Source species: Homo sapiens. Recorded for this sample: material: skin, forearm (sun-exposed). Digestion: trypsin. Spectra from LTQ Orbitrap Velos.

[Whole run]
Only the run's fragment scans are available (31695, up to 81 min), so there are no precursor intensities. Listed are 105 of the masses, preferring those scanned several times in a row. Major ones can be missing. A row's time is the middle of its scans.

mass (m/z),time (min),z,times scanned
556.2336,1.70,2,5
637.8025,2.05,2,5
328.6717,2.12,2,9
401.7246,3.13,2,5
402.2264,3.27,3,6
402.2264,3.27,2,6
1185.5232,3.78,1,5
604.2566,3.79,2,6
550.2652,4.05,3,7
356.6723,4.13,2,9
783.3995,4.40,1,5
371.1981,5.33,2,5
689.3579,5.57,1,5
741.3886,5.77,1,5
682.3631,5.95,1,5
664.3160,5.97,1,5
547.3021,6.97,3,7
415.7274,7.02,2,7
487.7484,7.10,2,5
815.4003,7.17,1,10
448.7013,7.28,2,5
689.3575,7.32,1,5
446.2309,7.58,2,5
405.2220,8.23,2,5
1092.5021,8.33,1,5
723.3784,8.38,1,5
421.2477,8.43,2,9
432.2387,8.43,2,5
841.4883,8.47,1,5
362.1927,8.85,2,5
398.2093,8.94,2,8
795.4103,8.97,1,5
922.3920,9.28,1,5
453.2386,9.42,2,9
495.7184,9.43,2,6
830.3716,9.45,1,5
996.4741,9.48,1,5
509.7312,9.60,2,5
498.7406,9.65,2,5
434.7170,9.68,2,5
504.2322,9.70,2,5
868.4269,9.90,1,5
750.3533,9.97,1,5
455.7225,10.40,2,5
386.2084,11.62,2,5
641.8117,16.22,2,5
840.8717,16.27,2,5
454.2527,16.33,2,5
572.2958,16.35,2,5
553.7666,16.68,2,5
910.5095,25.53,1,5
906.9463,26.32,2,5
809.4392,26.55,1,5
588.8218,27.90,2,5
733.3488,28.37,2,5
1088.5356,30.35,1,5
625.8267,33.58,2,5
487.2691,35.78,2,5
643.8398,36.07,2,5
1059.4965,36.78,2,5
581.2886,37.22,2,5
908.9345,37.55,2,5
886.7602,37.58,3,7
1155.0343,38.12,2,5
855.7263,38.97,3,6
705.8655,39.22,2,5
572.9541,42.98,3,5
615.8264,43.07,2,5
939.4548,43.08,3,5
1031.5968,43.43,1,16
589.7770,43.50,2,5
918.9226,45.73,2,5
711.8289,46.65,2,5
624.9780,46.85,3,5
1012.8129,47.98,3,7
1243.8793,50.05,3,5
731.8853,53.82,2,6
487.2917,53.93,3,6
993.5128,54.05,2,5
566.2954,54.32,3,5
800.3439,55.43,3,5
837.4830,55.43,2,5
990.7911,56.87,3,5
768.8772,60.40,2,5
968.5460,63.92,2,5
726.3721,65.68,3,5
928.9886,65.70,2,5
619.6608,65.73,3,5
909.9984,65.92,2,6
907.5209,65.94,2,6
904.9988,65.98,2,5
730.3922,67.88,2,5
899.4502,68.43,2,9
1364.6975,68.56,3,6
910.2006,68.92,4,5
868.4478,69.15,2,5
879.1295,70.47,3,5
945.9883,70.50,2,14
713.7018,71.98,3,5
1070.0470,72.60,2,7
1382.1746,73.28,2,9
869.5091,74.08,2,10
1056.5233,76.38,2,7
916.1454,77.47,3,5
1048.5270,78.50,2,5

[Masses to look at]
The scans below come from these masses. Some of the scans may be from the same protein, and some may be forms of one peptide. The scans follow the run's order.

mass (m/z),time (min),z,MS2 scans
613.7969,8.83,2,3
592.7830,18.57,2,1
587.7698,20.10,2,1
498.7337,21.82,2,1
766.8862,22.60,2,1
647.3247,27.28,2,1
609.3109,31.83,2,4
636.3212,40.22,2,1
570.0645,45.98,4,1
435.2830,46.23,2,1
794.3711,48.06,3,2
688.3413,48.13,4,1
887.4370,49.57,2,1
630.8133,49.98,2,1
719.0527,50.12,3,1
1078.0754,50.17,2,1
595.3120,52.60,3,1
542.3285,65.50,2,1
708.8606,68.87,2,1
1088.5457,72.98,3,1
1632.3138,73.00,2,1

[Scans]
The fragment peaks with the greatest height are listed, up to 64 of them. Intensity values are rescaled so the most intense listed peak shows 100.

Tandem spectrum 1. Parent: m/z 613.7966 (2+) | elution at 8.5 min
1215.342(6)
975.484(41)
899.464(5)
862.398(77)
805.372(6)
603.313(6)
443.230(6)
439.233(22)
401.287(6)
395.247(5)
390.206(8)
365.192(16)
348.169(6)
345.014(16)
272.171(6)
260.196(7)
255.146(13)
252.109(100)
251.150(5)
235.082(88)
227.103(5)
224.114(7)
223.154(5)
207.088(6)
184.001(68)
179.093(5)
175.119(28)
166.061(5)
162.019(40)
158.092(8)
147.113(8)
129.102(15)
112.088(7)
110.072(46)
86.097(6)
Peak identities: 175.119 = y1 +R, 603.313 = y5, 862.398 = y7 +MQ, 975.484 = y8 +L, 252.109 = b2 +NH, 365.192 = b3 +L, 158.092 = y1-NH3, 235.082 = b2-NH3, 348.169 = b3-NH3, 224.114 = a2, 223.154 = internal HL-CO, 251.150 = internal HL, 86.097 = immonium L/I, 110.072 = immonium H, 112.088 = immonium R-NH3
Putative IDs:
#1 NHLMQDEIAR [85%]

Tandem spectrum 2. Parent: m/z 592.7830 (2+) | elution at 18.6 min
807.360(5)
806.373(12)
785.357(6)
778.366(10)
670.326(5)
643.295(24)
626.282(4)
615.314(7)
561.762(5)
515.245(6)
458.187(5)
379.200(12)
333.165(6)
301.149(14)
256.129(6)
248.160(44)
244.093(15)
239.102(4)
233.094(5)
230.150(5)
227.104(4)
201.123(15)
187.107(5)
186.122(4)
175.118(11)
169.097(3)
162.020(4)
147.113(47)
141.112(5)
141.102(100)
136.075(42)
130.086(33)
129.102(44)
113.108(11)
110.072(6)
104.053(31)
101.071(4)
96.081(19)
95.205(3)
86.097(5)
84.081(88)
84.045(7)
Peak identities: 147.113 = y1 +K, 248.160 = y2 +T, 379.200 = y3 +M, 670.326 = y6 +GAY, 785.357 = y7 +D, 301.149 = b2 +K[Carbamidomethyl]D, 515.245 = b4 +VD, 643.295 = b6 +GA, 806.373 = b7 +Y, 129.102 = y1-H2O, 130.086 = y1-NH3, 230.150 = y2-H2O, 626.282 = b6-NH3, 233.094 = internal MT, 244.093 = internal DGA, 84.081 = immonium K-NH3, 104.053 = immonium M, 136.075 = immonium Y
Putative IDs:
#1 K[Carbamidomethyl]DVDGAYMTK [65%]
#2 [Carbamidomethyl]-KDVDGAYMTK [5%]

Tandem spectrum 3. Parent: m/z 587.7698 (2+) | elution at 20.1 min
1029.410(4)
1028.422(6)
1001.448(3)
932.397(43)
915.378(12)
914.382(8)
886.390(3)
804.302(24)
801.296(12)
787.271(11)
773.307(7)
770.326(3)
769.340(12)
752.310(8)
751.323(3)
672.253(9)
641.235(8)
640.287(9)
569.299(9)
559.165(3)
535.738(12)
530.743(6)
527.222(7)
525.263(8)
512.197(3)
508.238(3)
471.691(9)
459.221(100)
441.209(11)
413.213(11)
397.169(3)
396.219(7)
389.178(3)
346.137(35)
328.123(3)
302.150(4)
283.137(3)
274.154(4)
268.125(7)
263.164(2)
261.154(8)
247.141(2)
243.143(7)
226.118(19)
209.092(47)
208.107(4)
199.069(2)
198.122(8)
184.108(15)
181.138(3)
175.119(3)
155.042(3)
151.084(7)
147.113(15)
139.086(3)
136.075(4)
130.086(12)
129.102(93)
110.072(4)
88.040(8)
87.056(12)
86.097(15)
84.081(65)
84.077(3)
Peak identities: 147.113 = y1 +K, 261.154 = y2 +N, 525.263 = y4 +E[Cation:Na]I, 640.287 = y5 +D, 769.340 = y6 +E, 932.397 = y7 +Y, 530.743 = y8(2+) +K, 243.143 = b2 +NK, 268.125 = b4(2+) +YE, 801.296 = b6 +DE[Cation:Na], 914.382 = b7 +I, 1028.422 = b8 +N, 129.102 = y1-H2O, 130.086 = y1-NH3, 508.238 = y4-NH3, 751.323 = y6-H2O, 752.310 = y6-NH3, 915.378 = y7-NH3, 226.118 = b2-NH3, 389.178 = b3-NH3, 87.056 = a1, 773.307 = a6, 886.390 = a7, 559.165 = internal YEDE[Cation:Na], 84.081 = immonium K-NH3, 86.097 = immonium L/I, 88.040 = immonium D, 136.075 = immonium Y
Putative IDs:
#1 NKYEDEINK plus a sodium ion in place of a proton (+21.982 Da), site not determined [90%]

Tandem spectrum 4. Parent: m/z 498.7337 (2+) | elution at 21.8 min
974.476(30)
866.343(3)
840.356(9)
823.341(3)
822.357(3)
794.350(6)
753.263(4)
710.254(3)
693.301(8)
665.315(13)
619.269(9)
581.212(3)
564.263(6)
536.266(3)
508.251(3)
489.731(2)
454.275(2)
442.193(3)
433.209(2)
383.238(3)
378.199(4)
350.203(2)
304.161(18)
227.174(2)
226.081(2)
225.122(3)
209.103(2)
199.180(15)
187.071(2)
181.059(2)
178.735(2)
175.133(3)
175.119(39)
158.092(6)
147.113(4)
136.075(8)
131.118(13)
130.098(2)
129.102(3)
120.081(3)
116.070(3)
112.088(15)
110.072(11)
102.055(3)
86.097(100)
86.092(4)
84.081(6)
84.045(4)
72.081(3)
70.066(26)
Peak identities: 175.119 = y1 +R, 304.161 = y2 +E, 433.209 = y3 +E, 619.269 = y5 +GE, 442.193 = y7(2+) +LE[Cation:Na], 227.174 = b2 +LL, 378.199 = b3 +E[Cation:Na], 564.263 = b5 +GE, 693.301 = b6 +E, 822.357 = b7 +E, 158.092 = y1-NH3, 753.263 = y6-NH3, 866.343 = y7-NH3, 199.180 = a2, 350.203 = a3, 536.266 = a5, 665.315 = a6, 794.350 = a7, 489.731 = prec-H2O(2+), 187.071 = internal GE, 84.045 = immonium E-H2O, 86.097 = immonium L/I, 102.055 = immonium E, 112.088 = immonium R-NH3
Putative IDs:
#1 LLEGEEER plus a sodium ion in place of a proton (+21.982 Da), site not determined [90%]

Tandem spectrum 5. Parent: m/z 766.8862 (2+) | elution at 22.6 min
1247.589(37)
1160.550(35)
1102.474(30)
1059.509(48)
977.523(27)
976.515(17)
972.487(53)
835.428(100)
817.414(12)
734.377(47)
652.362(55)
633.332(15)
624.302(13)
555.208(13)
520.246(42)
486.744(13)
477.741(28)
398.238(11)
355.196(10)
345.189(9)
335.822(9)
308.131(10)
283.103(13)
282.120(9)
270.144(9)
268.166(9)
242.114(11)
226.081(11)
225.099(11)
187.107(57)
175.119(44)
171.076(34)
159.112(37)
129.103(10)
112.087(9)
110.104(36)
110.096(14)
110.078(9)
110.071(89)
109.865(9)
Peak identities: 175.119 = y1 +R, 520.246 = y6, 633.332 = y7 +I, 734.377 = y8 +T, 835.428 = y9 +T, 972.487 = y10 +H, 486.744 = y10(2+), 1059.509 = y11 +S, 1160.550 = y12 +T, 1247.589 = y13 +S, 624.302 = y13(2+), 187.107 = b2 +VS, 817.414 = y9-H2O, 477.741 = y10-H2O(2+), 268.166 = b3-H2O, 355.196 = b4-H2O, 159.112 = a2, 225.099 = internal SH, 110.071 = immonium H, 112.087 = immonium R-NH3
Putative IDs:
#1 VSVSTSHTTISGGGSR [99%]

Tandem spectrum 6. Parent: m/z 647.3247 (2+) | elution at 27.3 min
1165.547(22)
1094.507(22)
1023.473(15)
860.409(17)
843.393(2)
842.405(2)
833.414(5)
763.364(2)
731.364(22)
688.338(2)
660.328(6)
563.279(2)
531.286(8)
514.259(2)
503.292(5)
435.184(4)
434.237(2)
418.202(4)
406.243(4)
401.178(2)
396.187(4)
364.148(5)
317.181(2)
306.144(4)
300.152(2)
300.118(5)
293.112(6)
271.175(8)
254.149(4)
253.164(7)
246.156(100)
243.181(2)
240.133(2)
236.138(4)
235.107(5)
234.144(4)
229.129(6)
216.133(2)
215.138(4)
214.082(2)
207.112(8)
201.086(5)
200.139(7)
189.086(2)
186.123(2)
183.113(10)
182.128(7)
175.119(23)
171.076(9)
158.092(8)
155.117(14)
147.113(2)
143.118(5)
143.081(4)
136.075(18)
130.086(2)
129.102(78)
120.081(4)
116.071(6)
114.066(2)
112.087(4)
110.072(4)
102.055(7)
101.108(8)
Peak identities: 175.119 = y1 +R, 246.156 = y2 +A, 418.202 = y4 +GD, 531.286 = y5 +L, 660.328 = y6 +E, 731.364 = y7 +A, 860.409 = y8 +E, 1023.473 = y9 +Y, 1094.507 = y10 +A, 1165.547 = y11 +A, 200.139 = b2 +KA, 271.175 = b3 +A, 434.237 = b4 +Y, 563.279 = b5 +E, 763.364 = b7 +AE, 158.092 = y1-NH3, 229.129 = y2-NH3, 401.178 = y4-NH3, 514.259 = y5-NH3, 842.405 = y8-H2O, 182.128 = b2-H2O, 183.113 = b2-NH3, 253.164 = b3-H2O, 254.149 = b3-NH3, 101.108 = a1, 243.181 = a3, 406.243 = a4, 143.081 = internal AA, 201.086 = internal EA, 207.112 = internal AY-CO, 235.107 = internal AY, 293.112 = internal YE, 300.152 = internal ELG, 306.144 = internal AAY, 364.148 = internal AYE, 435.184 = internal AAYE, 102.055 = immonium E, 112.087 = immonium R-NH3, 136.075 = immonium Y
Putative IDs:
#1 KAAYEAELGDAR [99%]

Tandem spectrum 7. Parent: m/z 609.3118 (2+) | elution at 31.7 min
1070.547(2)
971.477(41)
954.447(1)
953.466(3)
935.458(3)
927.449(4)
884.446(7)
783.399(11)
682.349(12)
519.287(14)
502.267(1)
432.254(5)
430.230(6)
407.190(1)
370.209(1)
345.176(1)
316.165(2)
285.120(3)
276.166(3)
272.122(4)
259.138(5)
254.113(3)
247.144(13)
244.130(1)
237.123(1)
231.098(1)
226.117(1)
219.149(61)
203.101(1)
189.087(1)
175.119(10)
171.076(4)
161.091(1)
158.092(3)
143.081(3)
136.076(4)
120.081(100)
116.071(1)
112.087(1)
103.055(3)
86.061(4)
Peak identities: 175.119 = y1 +R, 276.166 = y2 +T, 432.254 = y4 +GV, 519.287 = y5 +S, 682.349 = y6 +Y, 783.399 = y7 +T, 884.446 = y8 +T, 971.477 = y9 +S, 1070.547 = y10 +V, 247.144 = b2 +FV, 158.092 = y1-NH3, 259.138 = y2-NH3, 502.267 = y5-NH3, 953.466 = y9-H2O, 954.447 = y9-NH3, 316.165 = b3-H2O, 219.149 = a2, 161.091 = internal ST-CO, 171.076 = internal ST-H2O, 189.087 = internal ST, 203.101 = internal TT, 226.117 = internal SGV-H2O, 244.130 = internal SGV, 345.176 = internal SGVT, 407.190 = internal YSGV, 112.087 = immonium R-NH3, 120.081 = immonium F, 136.076 = immonium Y
Putative IDs:
#1 FVSTTYSGVTR [99%]

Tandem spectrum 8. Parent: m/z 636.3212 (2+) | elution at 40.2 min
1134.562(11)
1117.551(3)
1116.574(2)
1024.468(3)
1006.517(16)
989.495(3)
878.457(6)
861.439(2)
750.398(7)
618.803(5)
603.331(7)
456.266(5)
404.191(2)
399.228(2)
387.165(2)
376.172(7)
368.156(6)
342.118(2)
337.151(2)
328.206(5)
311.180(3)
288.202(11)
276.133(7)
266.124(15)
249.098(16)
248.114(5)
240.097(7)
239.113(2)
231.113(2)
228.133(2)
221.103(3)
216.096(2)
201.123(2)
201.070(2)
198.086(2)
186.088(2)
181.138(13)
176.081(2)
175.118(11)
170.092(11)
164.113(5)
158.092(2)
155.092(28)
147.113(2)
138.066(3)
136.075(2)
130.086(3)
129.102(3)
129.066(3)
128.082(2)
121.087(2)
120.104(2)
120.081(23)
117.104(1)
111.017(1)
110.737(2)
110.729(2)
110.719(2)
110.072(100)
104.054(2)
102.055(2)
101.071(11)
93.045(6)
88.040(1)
Peak identities: 181.138 = y1 +R[Label:13C(6)], 328.206 = y2 +F, 456.266 = y3 +Q, 603.331 = y4 +F, 750.398 = y5 +F, 878.457 = y6 +Q, 1006.517 = y7 +Q, 266.124 = b2 +HQ, 164.113 = y1-NH3, 311.180 = y2-NH3, 861.439 = y6-NH3, 989.495 = y7-NH3, 1117.551 = y8-NH3, 248.114 = b2-H2O, 249.098 = b2-NH3, 376.172 = b3-H2O, 276.133 = internal QF, 404.191 = internal QQF, 101.071 = immonium Q, 110.072 = immonium H, 120.081 = immonium F
Putative IDs:
#1 HQQQFFQFR[Label:13C(6)] [99%]

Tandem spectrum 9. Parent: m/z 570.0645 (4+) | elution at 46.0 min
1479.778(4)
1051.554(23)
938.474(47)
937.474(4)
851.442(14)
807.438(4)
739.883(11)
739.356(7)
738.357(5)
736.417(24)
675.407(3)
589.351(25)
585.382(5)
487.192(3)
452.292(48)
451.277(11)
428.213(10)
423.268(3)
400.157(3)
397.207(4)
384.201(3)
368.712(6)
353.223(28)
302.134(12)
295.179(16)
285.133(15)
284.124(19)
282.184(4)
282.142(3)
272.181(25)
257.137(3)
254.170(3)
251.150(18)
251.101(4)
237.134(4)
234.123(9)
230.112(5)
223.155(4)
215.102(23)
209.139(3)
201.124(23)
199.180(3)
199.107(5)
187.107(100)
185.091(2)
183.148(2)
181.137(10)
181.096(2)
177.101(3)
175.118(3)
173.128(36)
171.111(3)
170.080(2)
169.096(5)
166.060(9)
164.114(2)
Peak identities: 181.137 = y1 +R[Label:13C(6)], 282.184 = y2 +T, 353.223 = y3 +A, 452.292 = y4 +V, 589.351 = y5 +H, 295.179 = y5(2+), 736.417 = y6 +F, 368.712 = y6(2+), 851.442 = y7 +D, 938.474 = y8 +S, 1051.554 = y9 +I, 739.883 = y13(2+), 215.102 = b2 +DV, 302.134 = b3 +S, 164.114 = y1-NH3, 284.124 = b3-H2O, 397.207 = b4-H2O, 187.107 = a2, 171.111 = internal VA, 173.128 = internal SL-CO, 181.096 = internal PT-H2O, 199.107 = internal PT, 201.124 = internal SL, 209.139 = internal HV-CO, 223.155 = internal LH-CO, 230.112 = internal TQ, 237.134 = internal HV, 251.150 = internal LH, 257.137 = internal FH-CO, 272.181 = internal HK[Label:13C(6)], 285.133 = internal FH, 384.201 = internal FHV, 400.157 = internal DFH, 428.213 = internal PTTQ, 487.192 = internal SDFH
Putative IDs:
#1 DVSLLHK[Label:13C(6)]PTTQISDFHVATR[Label:13C(6)] [99%]

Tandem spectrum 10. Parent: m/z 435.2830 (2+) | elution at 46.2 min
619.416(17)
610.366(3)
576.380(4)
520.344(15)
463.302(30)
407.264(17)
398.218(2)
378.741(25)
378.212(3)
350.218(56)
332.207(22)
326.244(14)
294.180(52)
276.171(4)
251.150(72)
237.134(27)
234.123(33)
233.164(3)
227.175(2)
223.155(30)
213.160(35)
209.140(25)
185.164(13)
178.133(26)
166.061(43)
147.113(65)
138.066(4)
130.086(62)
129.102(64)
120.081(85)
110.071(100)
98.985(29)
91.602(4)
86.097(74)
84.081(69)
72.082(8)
Peak identities: 147.113 = y1 +K, 294.180 = y2 +F, 407.264 = y3 +L, 520.344 = y4 +L, 619.416 = y5 +V, 378.741 = y6(2+) +H, 251.150 = b2 +LH, 350.218 = b3 +V, 463.302 = b4 +L, 576.380 = b5 +L, 129.102 = y1-H2O, 130.086 = y1-NH3, 276.171 = y2-H2O, 332.207 = b3-H2O, 223.155 = a2, 185.164 = internal VL-CO, 209.140 = internal HV-CO, 213.160 = internal VL, 227.175 = internal LL, 237.134 = internal HV, 326.244 = internal VLL, 72.082 = immonium V, 84.081 = immonium K-NH3, 86.097 = immonium L/I, 110.071 = immonium H, 120.081 = immonium F
Putative IDs:
#1 LHVLLFK [99%]

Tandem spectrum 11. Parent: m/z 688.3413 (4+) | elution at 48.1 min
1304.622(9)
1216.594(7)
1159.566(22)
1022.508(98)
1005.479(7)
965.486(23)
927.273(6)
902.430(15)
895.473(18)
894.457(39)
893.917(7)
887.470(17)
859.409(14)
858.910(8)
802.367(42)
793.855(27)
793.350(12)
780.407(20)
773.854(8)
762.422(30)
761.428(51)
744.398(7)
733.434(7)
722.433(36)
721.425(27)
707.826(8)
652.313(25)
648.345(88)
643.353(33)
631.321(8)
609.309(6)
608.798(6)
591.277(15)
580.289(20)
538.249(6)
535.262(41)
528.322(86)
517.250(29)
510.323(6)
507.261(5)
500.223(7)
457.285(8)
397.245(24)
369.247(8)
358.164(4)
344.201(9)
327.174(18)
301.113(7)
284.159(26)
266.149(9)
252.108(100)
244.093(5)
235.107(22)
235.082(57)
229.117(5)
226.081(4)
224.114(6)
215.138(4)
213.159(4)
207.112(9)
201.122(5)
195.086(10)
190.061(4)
Peak identities: 344.201 = y2 +YR[Label:13C(6)], 457.285 = y3 +L, 528.322 = y4 +A, 643.353 = y5 +D, 780.407 = y6 +H, 894.457 = y7 +N, 965.486 = y8 +A, 1022.508 = y9 +G, 1159.566 = y10 +H, 580.289 = y10(2+), 1216.594 = y11 +G, 608.798 = y11(2+), 652.313 = y12(2+) +S, 773.854 = y14(2+) +NE, 802.367 = y15(2+) +G, 858.910 = y16(2+) +L, 902.430 = y17(2+) +S, 252.108 = b2 +NH, 535.262 = b5 +PSV, 648.345 = b6 +I, 761.428 = b7 +I, 327.174 = y2-NH3, 1005.479 = y9-NH3, 707.826 = y13-H2O(2+), 793.855 = y15-NH3(2+), 893.917 = y17-NH3(2+), 235.082 = b2-NH3, 517.250 = b5-H2O, 631.321 = b6-NH3, 744.398 = b7-NH3, 224.114 = a2, 733.434 = a7, 195.086 = internal GH, 201.122 = internal SL, 213.159 = internal VI, 226.081 = internal NE-H2O, 244.093 = internal NE, 266.149 = internal PSV-H2O, 284.159 = internal PSV, 301.113 = internal GNE, 397.245 = internal PSVI, 859.409 = y16(2+)+i
Putative IDs:
#1 NHPSVIIWSLGNESGHGANHDALYR[Label:13C(6)] [99%]

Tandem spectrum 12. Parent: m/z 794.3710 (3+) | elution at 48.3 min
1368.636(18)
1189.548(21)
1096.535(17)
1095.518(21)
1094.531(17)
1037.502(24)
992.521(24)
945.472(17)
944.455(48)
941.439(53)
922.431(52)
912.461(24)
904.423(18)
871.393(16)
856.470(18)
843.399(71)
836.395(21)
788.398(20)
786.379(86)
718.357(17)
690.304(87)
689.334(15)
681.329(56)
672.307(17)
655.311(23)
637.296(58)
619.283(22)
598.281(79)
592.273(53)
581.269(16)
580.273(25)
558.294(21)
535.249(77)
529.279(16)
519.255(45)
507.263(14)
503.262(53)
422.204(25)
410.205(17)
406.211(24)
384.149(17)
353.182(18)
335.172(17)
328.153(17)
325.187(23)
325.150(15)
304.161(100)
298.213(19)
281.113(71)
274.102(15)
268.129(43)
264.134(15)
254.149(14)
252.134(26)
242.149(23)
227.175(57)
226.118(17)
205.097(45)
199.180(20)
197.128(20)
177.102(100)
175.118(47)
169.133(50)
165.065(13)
Peak identities: no ion series assigned
Putative IDs: no peptide assigned

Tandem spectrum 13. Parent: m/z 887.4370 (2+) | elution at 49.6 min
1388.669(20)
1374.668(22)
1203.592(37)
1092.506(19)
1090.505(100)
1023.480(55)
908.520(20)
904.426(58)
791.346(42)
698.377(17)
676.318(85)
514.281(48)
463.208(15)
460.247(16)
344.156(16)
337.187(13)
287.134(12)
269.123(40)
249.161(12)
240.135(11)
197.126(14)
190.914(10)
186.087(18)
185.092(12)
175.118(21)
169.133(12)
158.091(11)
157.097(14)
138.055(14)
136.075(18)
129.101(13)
Peak identities: 175.118 = y1 +R, 463.208 = y3 +QC[Carbamidomethyl], 676.318 = y5 +NV, 791.346 = y6 +D, 904.426 = y7 +L, 1090.505 = y8 +W, 1203.592 = y9 +I, 1388.669 = y11 +GQ, 157.097 = b2 +VG, 158.091 = y1-NH3, 129.101 = a2, 186.087 = internal GQ, 269.123 = internal TGQ-H2O, 287.134 = internal TGQ, 344.156 = internal GTGQ
Putative IDs:
#1 VGAGTGQIWLDNVQC[Carbamidomethyl]R [99%]

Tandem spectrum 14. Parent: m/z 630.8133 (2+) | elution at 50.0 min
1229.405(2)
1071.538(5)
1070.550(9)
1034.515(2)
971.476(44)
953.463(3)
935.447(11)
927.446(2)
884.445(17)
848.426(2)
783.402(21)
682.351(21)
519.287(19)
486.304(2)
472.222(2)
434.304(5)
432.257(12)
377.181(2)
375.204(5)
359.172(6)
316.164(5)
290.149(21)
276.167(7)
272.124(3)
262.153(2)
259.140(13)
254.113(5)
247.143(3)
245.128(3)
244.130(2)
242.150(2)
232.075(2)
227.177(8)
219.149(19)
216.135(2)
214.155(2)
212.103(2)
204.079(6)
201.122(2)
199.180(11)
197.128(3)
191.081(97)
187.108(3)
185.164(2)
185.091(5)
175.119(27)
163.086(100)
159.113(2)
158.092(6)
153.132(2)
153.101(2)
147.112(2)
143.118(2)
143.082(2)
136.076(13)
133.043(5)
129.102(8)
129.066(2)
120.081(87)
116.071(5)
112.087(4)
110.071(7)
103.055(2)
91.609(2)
Against scan 7, the neutral mass is about 43.00 Da heavier. Recurring here: that scan's y2, y4, y5, y6, y7, y8, y9 and y10. Shifted by that mass: scan 7's b2 to 290.149.
Peak identities: 175.119 = y1 +R, 276.167 = y2 +T, 432.257 = y4 +GV, 519.287 = y5 +S, 682.351 = y6 +Y, 783.402 = y7 +T, 884.445 = y8 +T, 971.476 = y9 +S, 1070.550 = y10 +V, 191.081 = b1 +[Carbamyl]-F, 290.149 = b2 +V, 377.181 = b3 +S, 158.092 = y1-NH3, 259.140 = y2-NH3, 953.463 = y9-H2O, 359.172 = b3-H2O, 163.086 = a1, 262.153 = a2, 159.113 = internal VS-CO, 187.108 = internal VS, 201.122 = internal VT, 244.130 = internal SGV, 112.087 = immonium R-NH3, 120.081 = immonium F, 136.076 = immonium Y
Putative IDs:
#1 [Carbamyl]-FVSTTYSGVTR [85%]

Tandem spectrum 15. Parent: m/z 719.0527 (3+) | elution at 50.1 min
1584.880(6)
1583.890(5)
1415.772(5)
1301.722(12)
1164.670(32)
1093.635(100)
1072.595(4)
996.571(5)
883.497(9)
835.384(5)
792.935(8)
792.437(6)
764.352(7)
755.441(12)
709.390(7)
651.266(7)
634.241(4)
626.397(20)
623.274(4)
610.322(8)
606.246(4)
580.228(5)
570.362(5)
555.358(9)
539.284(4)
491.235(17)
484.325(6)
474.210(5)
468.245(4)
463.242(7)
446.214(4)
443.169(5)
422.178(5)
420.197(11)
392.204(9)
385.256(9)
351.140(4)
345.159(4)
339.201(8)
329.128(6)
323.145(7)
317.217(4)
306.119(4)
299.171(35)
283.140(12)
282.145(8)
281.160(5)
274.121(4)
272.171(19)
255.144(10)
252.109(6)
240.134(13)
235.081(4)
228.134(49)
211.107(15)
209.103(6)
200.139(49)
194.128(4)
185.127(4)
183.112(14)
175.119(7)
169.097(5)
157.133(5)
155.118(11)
Peak identities: 175.119 = y1 +R, 272.171 = y2 +P, 385.256 = y3 +I, 484.325 = y4 +V, 555.358 = y5 +A, 626.397 = y6 +A, 755.441 = y7 +E, 883.497 = y8 +Q, 1093.635 = y10 +PL, 1164.670 = y11 +A, 1301.722 = y12 +H, 1415.772 = y13 +N, 792.437 = y15(2+) +PA, 228.134 = b2 +NL, 299.171 = b3 +A, 255.144 = y2-NH3, 211.107 = b2-NH3, 281.160 = b3-H2O, 282.145 = b3-NH3, 200.139 = a2, 157.133 = internal LA-CO, 169.097 = internal PA, 185.127 = internal LA, 209.103 = internal HA, 252.109 = internal NH, 274.121 = internal LC[Carbamidomethyl], 283.140 = internal PAN, 323.145 = internal ANH, 329.128 = internal C[Carbamidomethyl]PA, 339.201 = internal PLQ, 345.159 = internal ALC[Carbamidomethyl], 420.197 = internal PANH, 443.169 = internal C[Carbamidomethyl]PAN, 468.245 = internal PLQE, 491.235 = internal PANHA, 539.284 = internal PLQEA, 610.322 = internal PLQEAA, 792.935 = y15(2+)+i
Putative IDs:
#1 NLALC[Carbamidomethyl]PANHAPLQEAAVIPR [99%]

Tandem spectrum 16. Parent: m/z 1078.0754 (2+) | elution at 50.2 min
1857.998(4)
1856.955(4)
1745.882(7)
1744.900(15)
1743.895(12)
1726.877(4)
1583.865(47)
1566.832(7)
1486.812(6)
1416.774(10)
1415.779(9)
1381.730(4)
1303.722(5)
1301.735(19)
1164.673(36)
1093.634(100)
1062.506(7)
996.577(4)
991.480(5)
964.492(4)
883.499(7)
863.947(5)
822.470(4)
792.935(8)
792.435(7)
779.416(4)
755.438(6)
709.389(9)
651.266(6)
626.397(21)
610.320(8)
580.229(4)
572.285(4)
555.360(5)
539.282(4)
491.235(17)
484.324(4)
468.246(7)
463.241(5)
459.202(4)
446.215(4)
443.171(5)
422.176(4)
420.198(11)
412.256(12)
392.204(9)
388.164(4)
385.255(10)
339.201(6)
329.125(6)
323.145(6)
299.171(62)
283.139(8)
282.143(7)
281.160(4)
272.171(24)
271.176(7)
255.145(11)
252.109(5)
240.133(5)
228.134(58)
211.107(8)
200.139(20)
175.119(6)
The same neutral mass as scan 15, at another charge and at about the same time. The peaks in common include that scan's y6, y7, y8, y10, y11, y12, y13 and y15(2+).
Peak identities: 175.119 = y1 +R, 272.171 = y2 +P, 385.255 = y3 +I, 484.324 = y4 +V, 555.360 = y5 +A, 626.397 = y6 +A, 755.438 = y7 +E, 883.499 = y8 +Q, 996.577 = y9 +L, 1093.634 = y10 +P, 1164.673 = y11 +A, 1301.735 = y12 +H, 1415.779 = y13 +N, 1486.812 = y14 +A, 1583.865 = y15 +P, 792.435 = y15(2+), 1743.895 = y16 +C[Carbamidomethyl], 228.134 = b2 +NL, 299.171 = b3 +A, 412.256 = b4 +L, 572.285 = b5 +C[Carbamidomethyl], 991.480 = b9, 1062.506 = b10 +A, 255.145 = y2-NH3, 1566.832 = y15-NH3, 1726.877 = y16-NH3, 211.107 = b2-NH3, 281.160 = b3-H2O, 282.143 = b3-NH3, 200.139 = a2, 271.176 = a3, 252.109 = internal NH, 283.139 = internal PAN, 323.145 = internal ANH, 329.125 = internal C[Carbamidomethyl]PA, 339.201 = internal PLQ, 420.198 = internal PANH, 443.171 = internal C[Carbamidomethyl]PAN, 468.246 = internal PLQE, 491.235 = internal PANHA, 539.282 = internal PLQEA, 610.320 = internal PLQEAA, 792.935 = y15(2+)+i, 1416.774 = y13+i, 1744.900 = y16+i
Putative IDs:
#1 NLALC[Carbamidomethyl]PANHAPLQEAAVIPR [99%]

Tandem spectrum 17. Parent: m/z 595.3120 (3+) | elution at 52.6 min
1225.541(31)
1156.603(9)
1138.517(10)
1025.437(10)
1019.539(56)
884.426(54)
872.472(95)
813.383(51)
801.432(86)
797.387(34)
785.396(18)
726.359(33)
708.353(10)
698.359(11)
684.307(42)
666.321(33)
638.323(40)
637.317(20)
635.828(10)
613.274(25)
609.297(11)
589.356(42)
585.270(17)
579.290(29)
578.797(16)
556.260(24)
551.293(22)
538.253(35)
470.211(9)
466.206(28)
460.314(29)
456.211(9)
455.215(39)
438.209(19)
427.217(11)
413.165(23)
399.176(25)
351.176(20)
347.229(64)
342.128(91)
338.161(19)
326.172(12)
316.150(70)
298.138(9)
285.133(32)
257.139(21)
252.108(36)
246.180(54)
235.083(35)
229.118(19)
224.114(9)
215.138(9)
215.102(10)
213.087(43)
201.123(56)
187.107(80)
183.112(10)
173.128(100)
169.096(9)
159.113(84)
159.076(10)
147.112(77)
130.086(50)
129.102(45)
Peak identities: 147.112 = y1 +K, 246.180 = y2 +V, 347.229 = y3 +T, 460.314 = y4 +L, 589.356 = y5 +E, 801.432 = y7 +PD, 872.472 = y8 +A, 1019.539 = y9 +F, 1156.603 = y10 +H, 578.797 = y10(2+), 635.828 = y11(2+) +N, 187.107 = b2 +VS, 129.102 = y1-H2O, 130.086 = y1-NH3, 169.096 = b2-H2O, 159.113 = a2, 298.138 = internal SLD-H2O, 316.150 = internal SLD, 342.128 = internal PDE, 351.176 = internal VNH, 399.176 = internal NHF, 413.165 = internal APDE, 455.215 = internal PDEL, 466.206 = internal DVNH, 470.211 = internal NHFA, 556.260 = internal PDELT
Putative IDs:
#1 VSLDVNHFAPDELTVK [99%]

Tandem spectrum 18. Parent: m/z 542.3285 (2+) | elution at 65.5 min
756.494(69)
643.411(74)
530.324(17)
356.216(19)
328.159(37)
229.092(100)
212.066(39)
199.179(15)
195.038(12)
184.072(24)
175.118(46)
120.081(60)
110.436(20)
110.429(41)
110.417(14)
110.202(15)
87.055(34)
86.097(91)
Peak identities: 175.118 = y1 +R, 530.324 = y4 +ELL, 643.411 = y5 +L, 756.494 = y6 +L, 229.092 = b2 +NN, 328.159 = b3 +V, 212.066 = b2-NH3, 87.055 = a1, 356.216 = internal LLE, 86.097 = immonium L/I
Putative IDs:
#1 NNVLLELLR [99%]

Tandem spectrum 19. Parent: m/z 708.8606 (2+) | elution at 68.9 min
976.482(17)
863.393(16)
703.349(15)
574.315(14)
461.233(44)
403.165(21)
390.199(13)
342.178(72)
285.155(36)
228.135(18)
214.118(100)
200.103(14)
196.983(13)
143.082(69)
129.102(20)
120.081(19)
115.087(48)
Peak identities: 390.199 = y3 +QDK, 461.233 = y4 +A, 574.315 = y5 +L, 863.393 = y7 +C[Carbamidomethyl]E, 976.482 = y8 +L, 143.082 = b1 +[Carbamyl]-V, 214.118 = b2 +A, 285.155 = b3 +A, 342.178 = b4 +G, 129.102 = y1-H2O, 115.087 = a1, 200.103 = internal AQ, 228.135 = internal AGV, 403.165 = internal LC[Carbamidomethyl]E
Putative IDs:
#1 [Carbamyl]-VAAGVLC[Carbamidomethyl]ELAQDK [90%]

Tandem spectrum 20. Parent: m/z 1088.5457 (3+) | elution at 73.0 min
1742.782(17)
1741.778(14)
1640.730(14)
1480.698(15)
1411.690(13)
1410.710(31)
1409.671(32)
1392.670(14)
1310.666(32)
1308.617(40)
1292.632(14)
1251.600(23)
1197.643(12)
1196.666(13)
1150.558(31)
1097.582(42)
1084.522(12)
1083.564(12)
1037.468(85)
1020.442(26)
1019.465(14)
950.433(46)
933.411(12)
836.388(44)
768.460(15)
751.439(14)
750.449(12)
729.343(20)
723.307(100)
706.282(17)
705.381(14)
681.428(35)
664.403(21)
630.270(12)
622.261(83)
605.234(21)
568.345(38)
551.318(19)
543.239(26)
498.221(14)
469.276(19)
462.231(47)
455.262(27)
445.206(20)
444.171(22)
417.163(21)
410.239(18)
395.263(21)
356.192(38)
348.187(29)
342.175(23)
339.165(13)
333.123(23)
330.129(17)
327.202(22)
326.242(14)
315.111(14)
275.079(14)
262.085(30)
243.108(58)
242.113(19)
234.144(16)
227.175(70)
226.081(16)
Peak identities: 234.144 = y2 +SK, 348.187 = y3 +N, 462.231 = y4 +N, 622.261 = y5 +C[Carbamidomethyl], 723.307 = y6 +T, 836.388 = y7 +L, 950.433 = y8 +N, 1037.468 = y9 +S, 1150.558 = y10 +L, 1251.600 = y11 +T, 1308.617 = y12 +G, 1409.671 = y13 +T, 1480.698 = y14 +A, 1640.730 = y15 +C[Carbamidomethyl], 1741.778 = y16 +T, 227.175 = b2 +IL, 326.242 = b3 +V, 568.345 = b5 +NQ, 681.428 = b6 +L, 768.460 = b7 +S, 1097.582 = b10 +VDD, 445.206 = y4-NH3, 605.234 = y5-NH3, 706.282 = y6-NH3, 933.411 = y8-NH3, 1019.465 = y9-H2O, 1020.442 = y9-NH3, 551.318 = b5-NH3, 664.403 = b6-NH3, 750.449 = b7-H2O, 751.439 = b7-NH3, 243.108 = internal NQ, 262.085 = internal TC[Carbamidomethyl], 275.079 = internal C[Carbamidomethyl]N, 315.111 = internal TC[Carbamidomethyl]A-H2O, 327.202 = internal LVN, 330.129 = internal VDD, 333.123 = internal TC[Carbamidomethyl]A, 342.175 = internal VNQ, 356.192 = internal NQL, 417.163 = internal SVDD, 444.171 = internal DDVN, 455.262 = internal LVNQ, 1742.782 = y16+i
Putative IDs:
#1 ILVNQLSVDDVNVLTC[Carbamidomethyl]ATGTLSNLTC[Carbamidomethyl]NNSK [99%]

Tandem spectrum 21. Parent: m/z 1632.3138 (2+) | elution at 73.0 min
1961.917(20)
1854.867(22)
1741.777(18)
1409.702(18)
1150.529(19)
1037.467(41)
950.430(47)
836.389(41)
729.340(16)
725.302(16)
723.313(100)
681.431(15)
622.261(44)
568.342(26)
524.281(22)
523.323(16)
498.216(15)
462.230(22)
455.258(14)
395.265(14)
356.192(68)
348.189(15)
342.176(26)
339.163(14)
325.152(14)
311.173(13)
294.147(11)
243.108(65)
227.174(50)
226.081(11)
Same neutral mass as scan 20, in a different charge state and at about the same time. Recurring here: scan 20's y3, y4, y5, y6, y7, y8, y9 and y16.
Peak identities: 348.189 = y3 +NSK, 462.230 = y4 +N, 622.261 = y5 +C[Carbamidomethyl], 723.313 = y6 +T, 836.389 = y7 +L, 950.430 = y8 +N, 1037.467 = y9 +S, 1741.777 = y16, 1854.867 = y17 +L, 227.174 = b2 +IL, 568.342 = b5 +VNQ, 681.431 = b6 +L, 243.108 = internal NQ, 342.176 = internal VNQ, 356.192 = internal NQL, 455.258 = internal LVNQ
Putative IDs:
#1 ILVNQLSVDDVNVLTC[Carbamidomethyl]ATGTLSNLTC[Carbamidomethyl]NNSK [90%]

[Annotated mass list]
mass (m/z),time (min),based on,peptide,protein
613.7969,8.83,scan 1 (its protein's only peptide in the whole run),NHLMQDEIAR,ANKRD36BP1 (rests on one peptide)
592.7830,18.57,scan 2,K[Carbamidomethyl]DVDGAYMTK (uncertain),"KRT1 (or a close relative), if the peptide is right"
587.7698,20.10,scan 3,"NKYEDEINK and a sodium ion in place of a proton (+21.982 Da), position not fixed by the fragments",KRT1 (or a close relative)
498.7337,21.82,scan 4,"LLEGEEER plus a sodium ion in place of a proton (+21.982 Da), site not determined",LMNA (or a close relative)
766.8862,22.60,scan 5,VSVSTSHTTISGGGSR,KRT1 (or a close relative)
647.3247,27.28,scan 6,KAAYEAELGDAR,LMNA
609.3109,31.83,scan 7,FVSTTYSGVTR,KRT1 (or a close relative)
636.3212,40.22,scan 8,HQQQFFQFR[Label:13C(6)],lacZ
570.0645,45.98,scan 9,DVSLLHK[Label:13C(6)]PTTQISDFHVATR[Label:13C(6)],lacZ
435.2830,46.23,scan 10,LHVLLFK,CAVIN3
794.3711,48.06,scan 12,unassigned,-
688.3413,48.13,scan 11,NHPSVIIWSLGNESGHGANHDALYR[Label:13C(6)],lacZ
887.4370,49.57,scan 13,VGAGTGQIWLDNVQC[Carbamidomethyl]R,MARCO
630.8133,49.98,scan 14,[Carbamyl]-FVSTTYSGVTR,KRT1 (or a close relative)
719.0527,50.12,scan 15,NLALC[Carbamidomethyl]PANHAPLQEAAVIPR,JUP
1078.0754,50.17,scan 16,NLALC[Carbamidomethyl]PANHAPLQEAAVIPR,JUP
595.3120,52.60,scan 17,VSLDVNHFAPDELTVK,HSPB1
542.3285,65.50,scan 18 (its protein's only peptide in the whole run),NNVLLELLR,TMEM45A (rests on one peptide)
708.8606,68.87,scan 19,[Carbamyl]-VAAGVLC[Carbamidomethyl]ELAQDK,JUP (or a close relative)
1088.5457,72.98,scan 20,ILVNQLSVDDVNVLTC[Carbamidomethyl]ATGTLSNLTC[Carbamidomethyl]NNSK,JUP
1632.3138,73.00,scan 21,ILVNQLSVDDVNVLTC[Carbamidomethyl]ATGTLSNLTC[Carbamidomethyl]NNSK,JUP

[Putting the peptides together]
- Scans 3, 5, 7 and 14: 3 peptides of Keratin, type II cytoskeletal 1 (KRT1, P04264). These scans cover residues 268-276, 503-518 and 634-644 of its 644 residues. 1 of the peptides could also come from a close relative. Scan 2 may belong here too.
- Scans 4 and 6: 2 peptides of Prelamin-A/C (LMNA, P02545). These scans cover residues 78-89 and 379-386 of its 664 residues. 1 of the peptides could also come from a close relative.
- Scans 8, 9 and 11: 3 peptides of Beta-galactosidase (lacZ, P00722, Escherichia coli). These scans cover residues 212-231, 450-474 and 623-631 of its 1024 residues.
- Scans 15, 16, 19, 20 and 21: 3 peptides of Junction plakoglobin (JUP, P14923). These scans cover residues 395-424, 507-526 and 603-615 of its 745 residues. 1 of the peptides could also come from a close relative.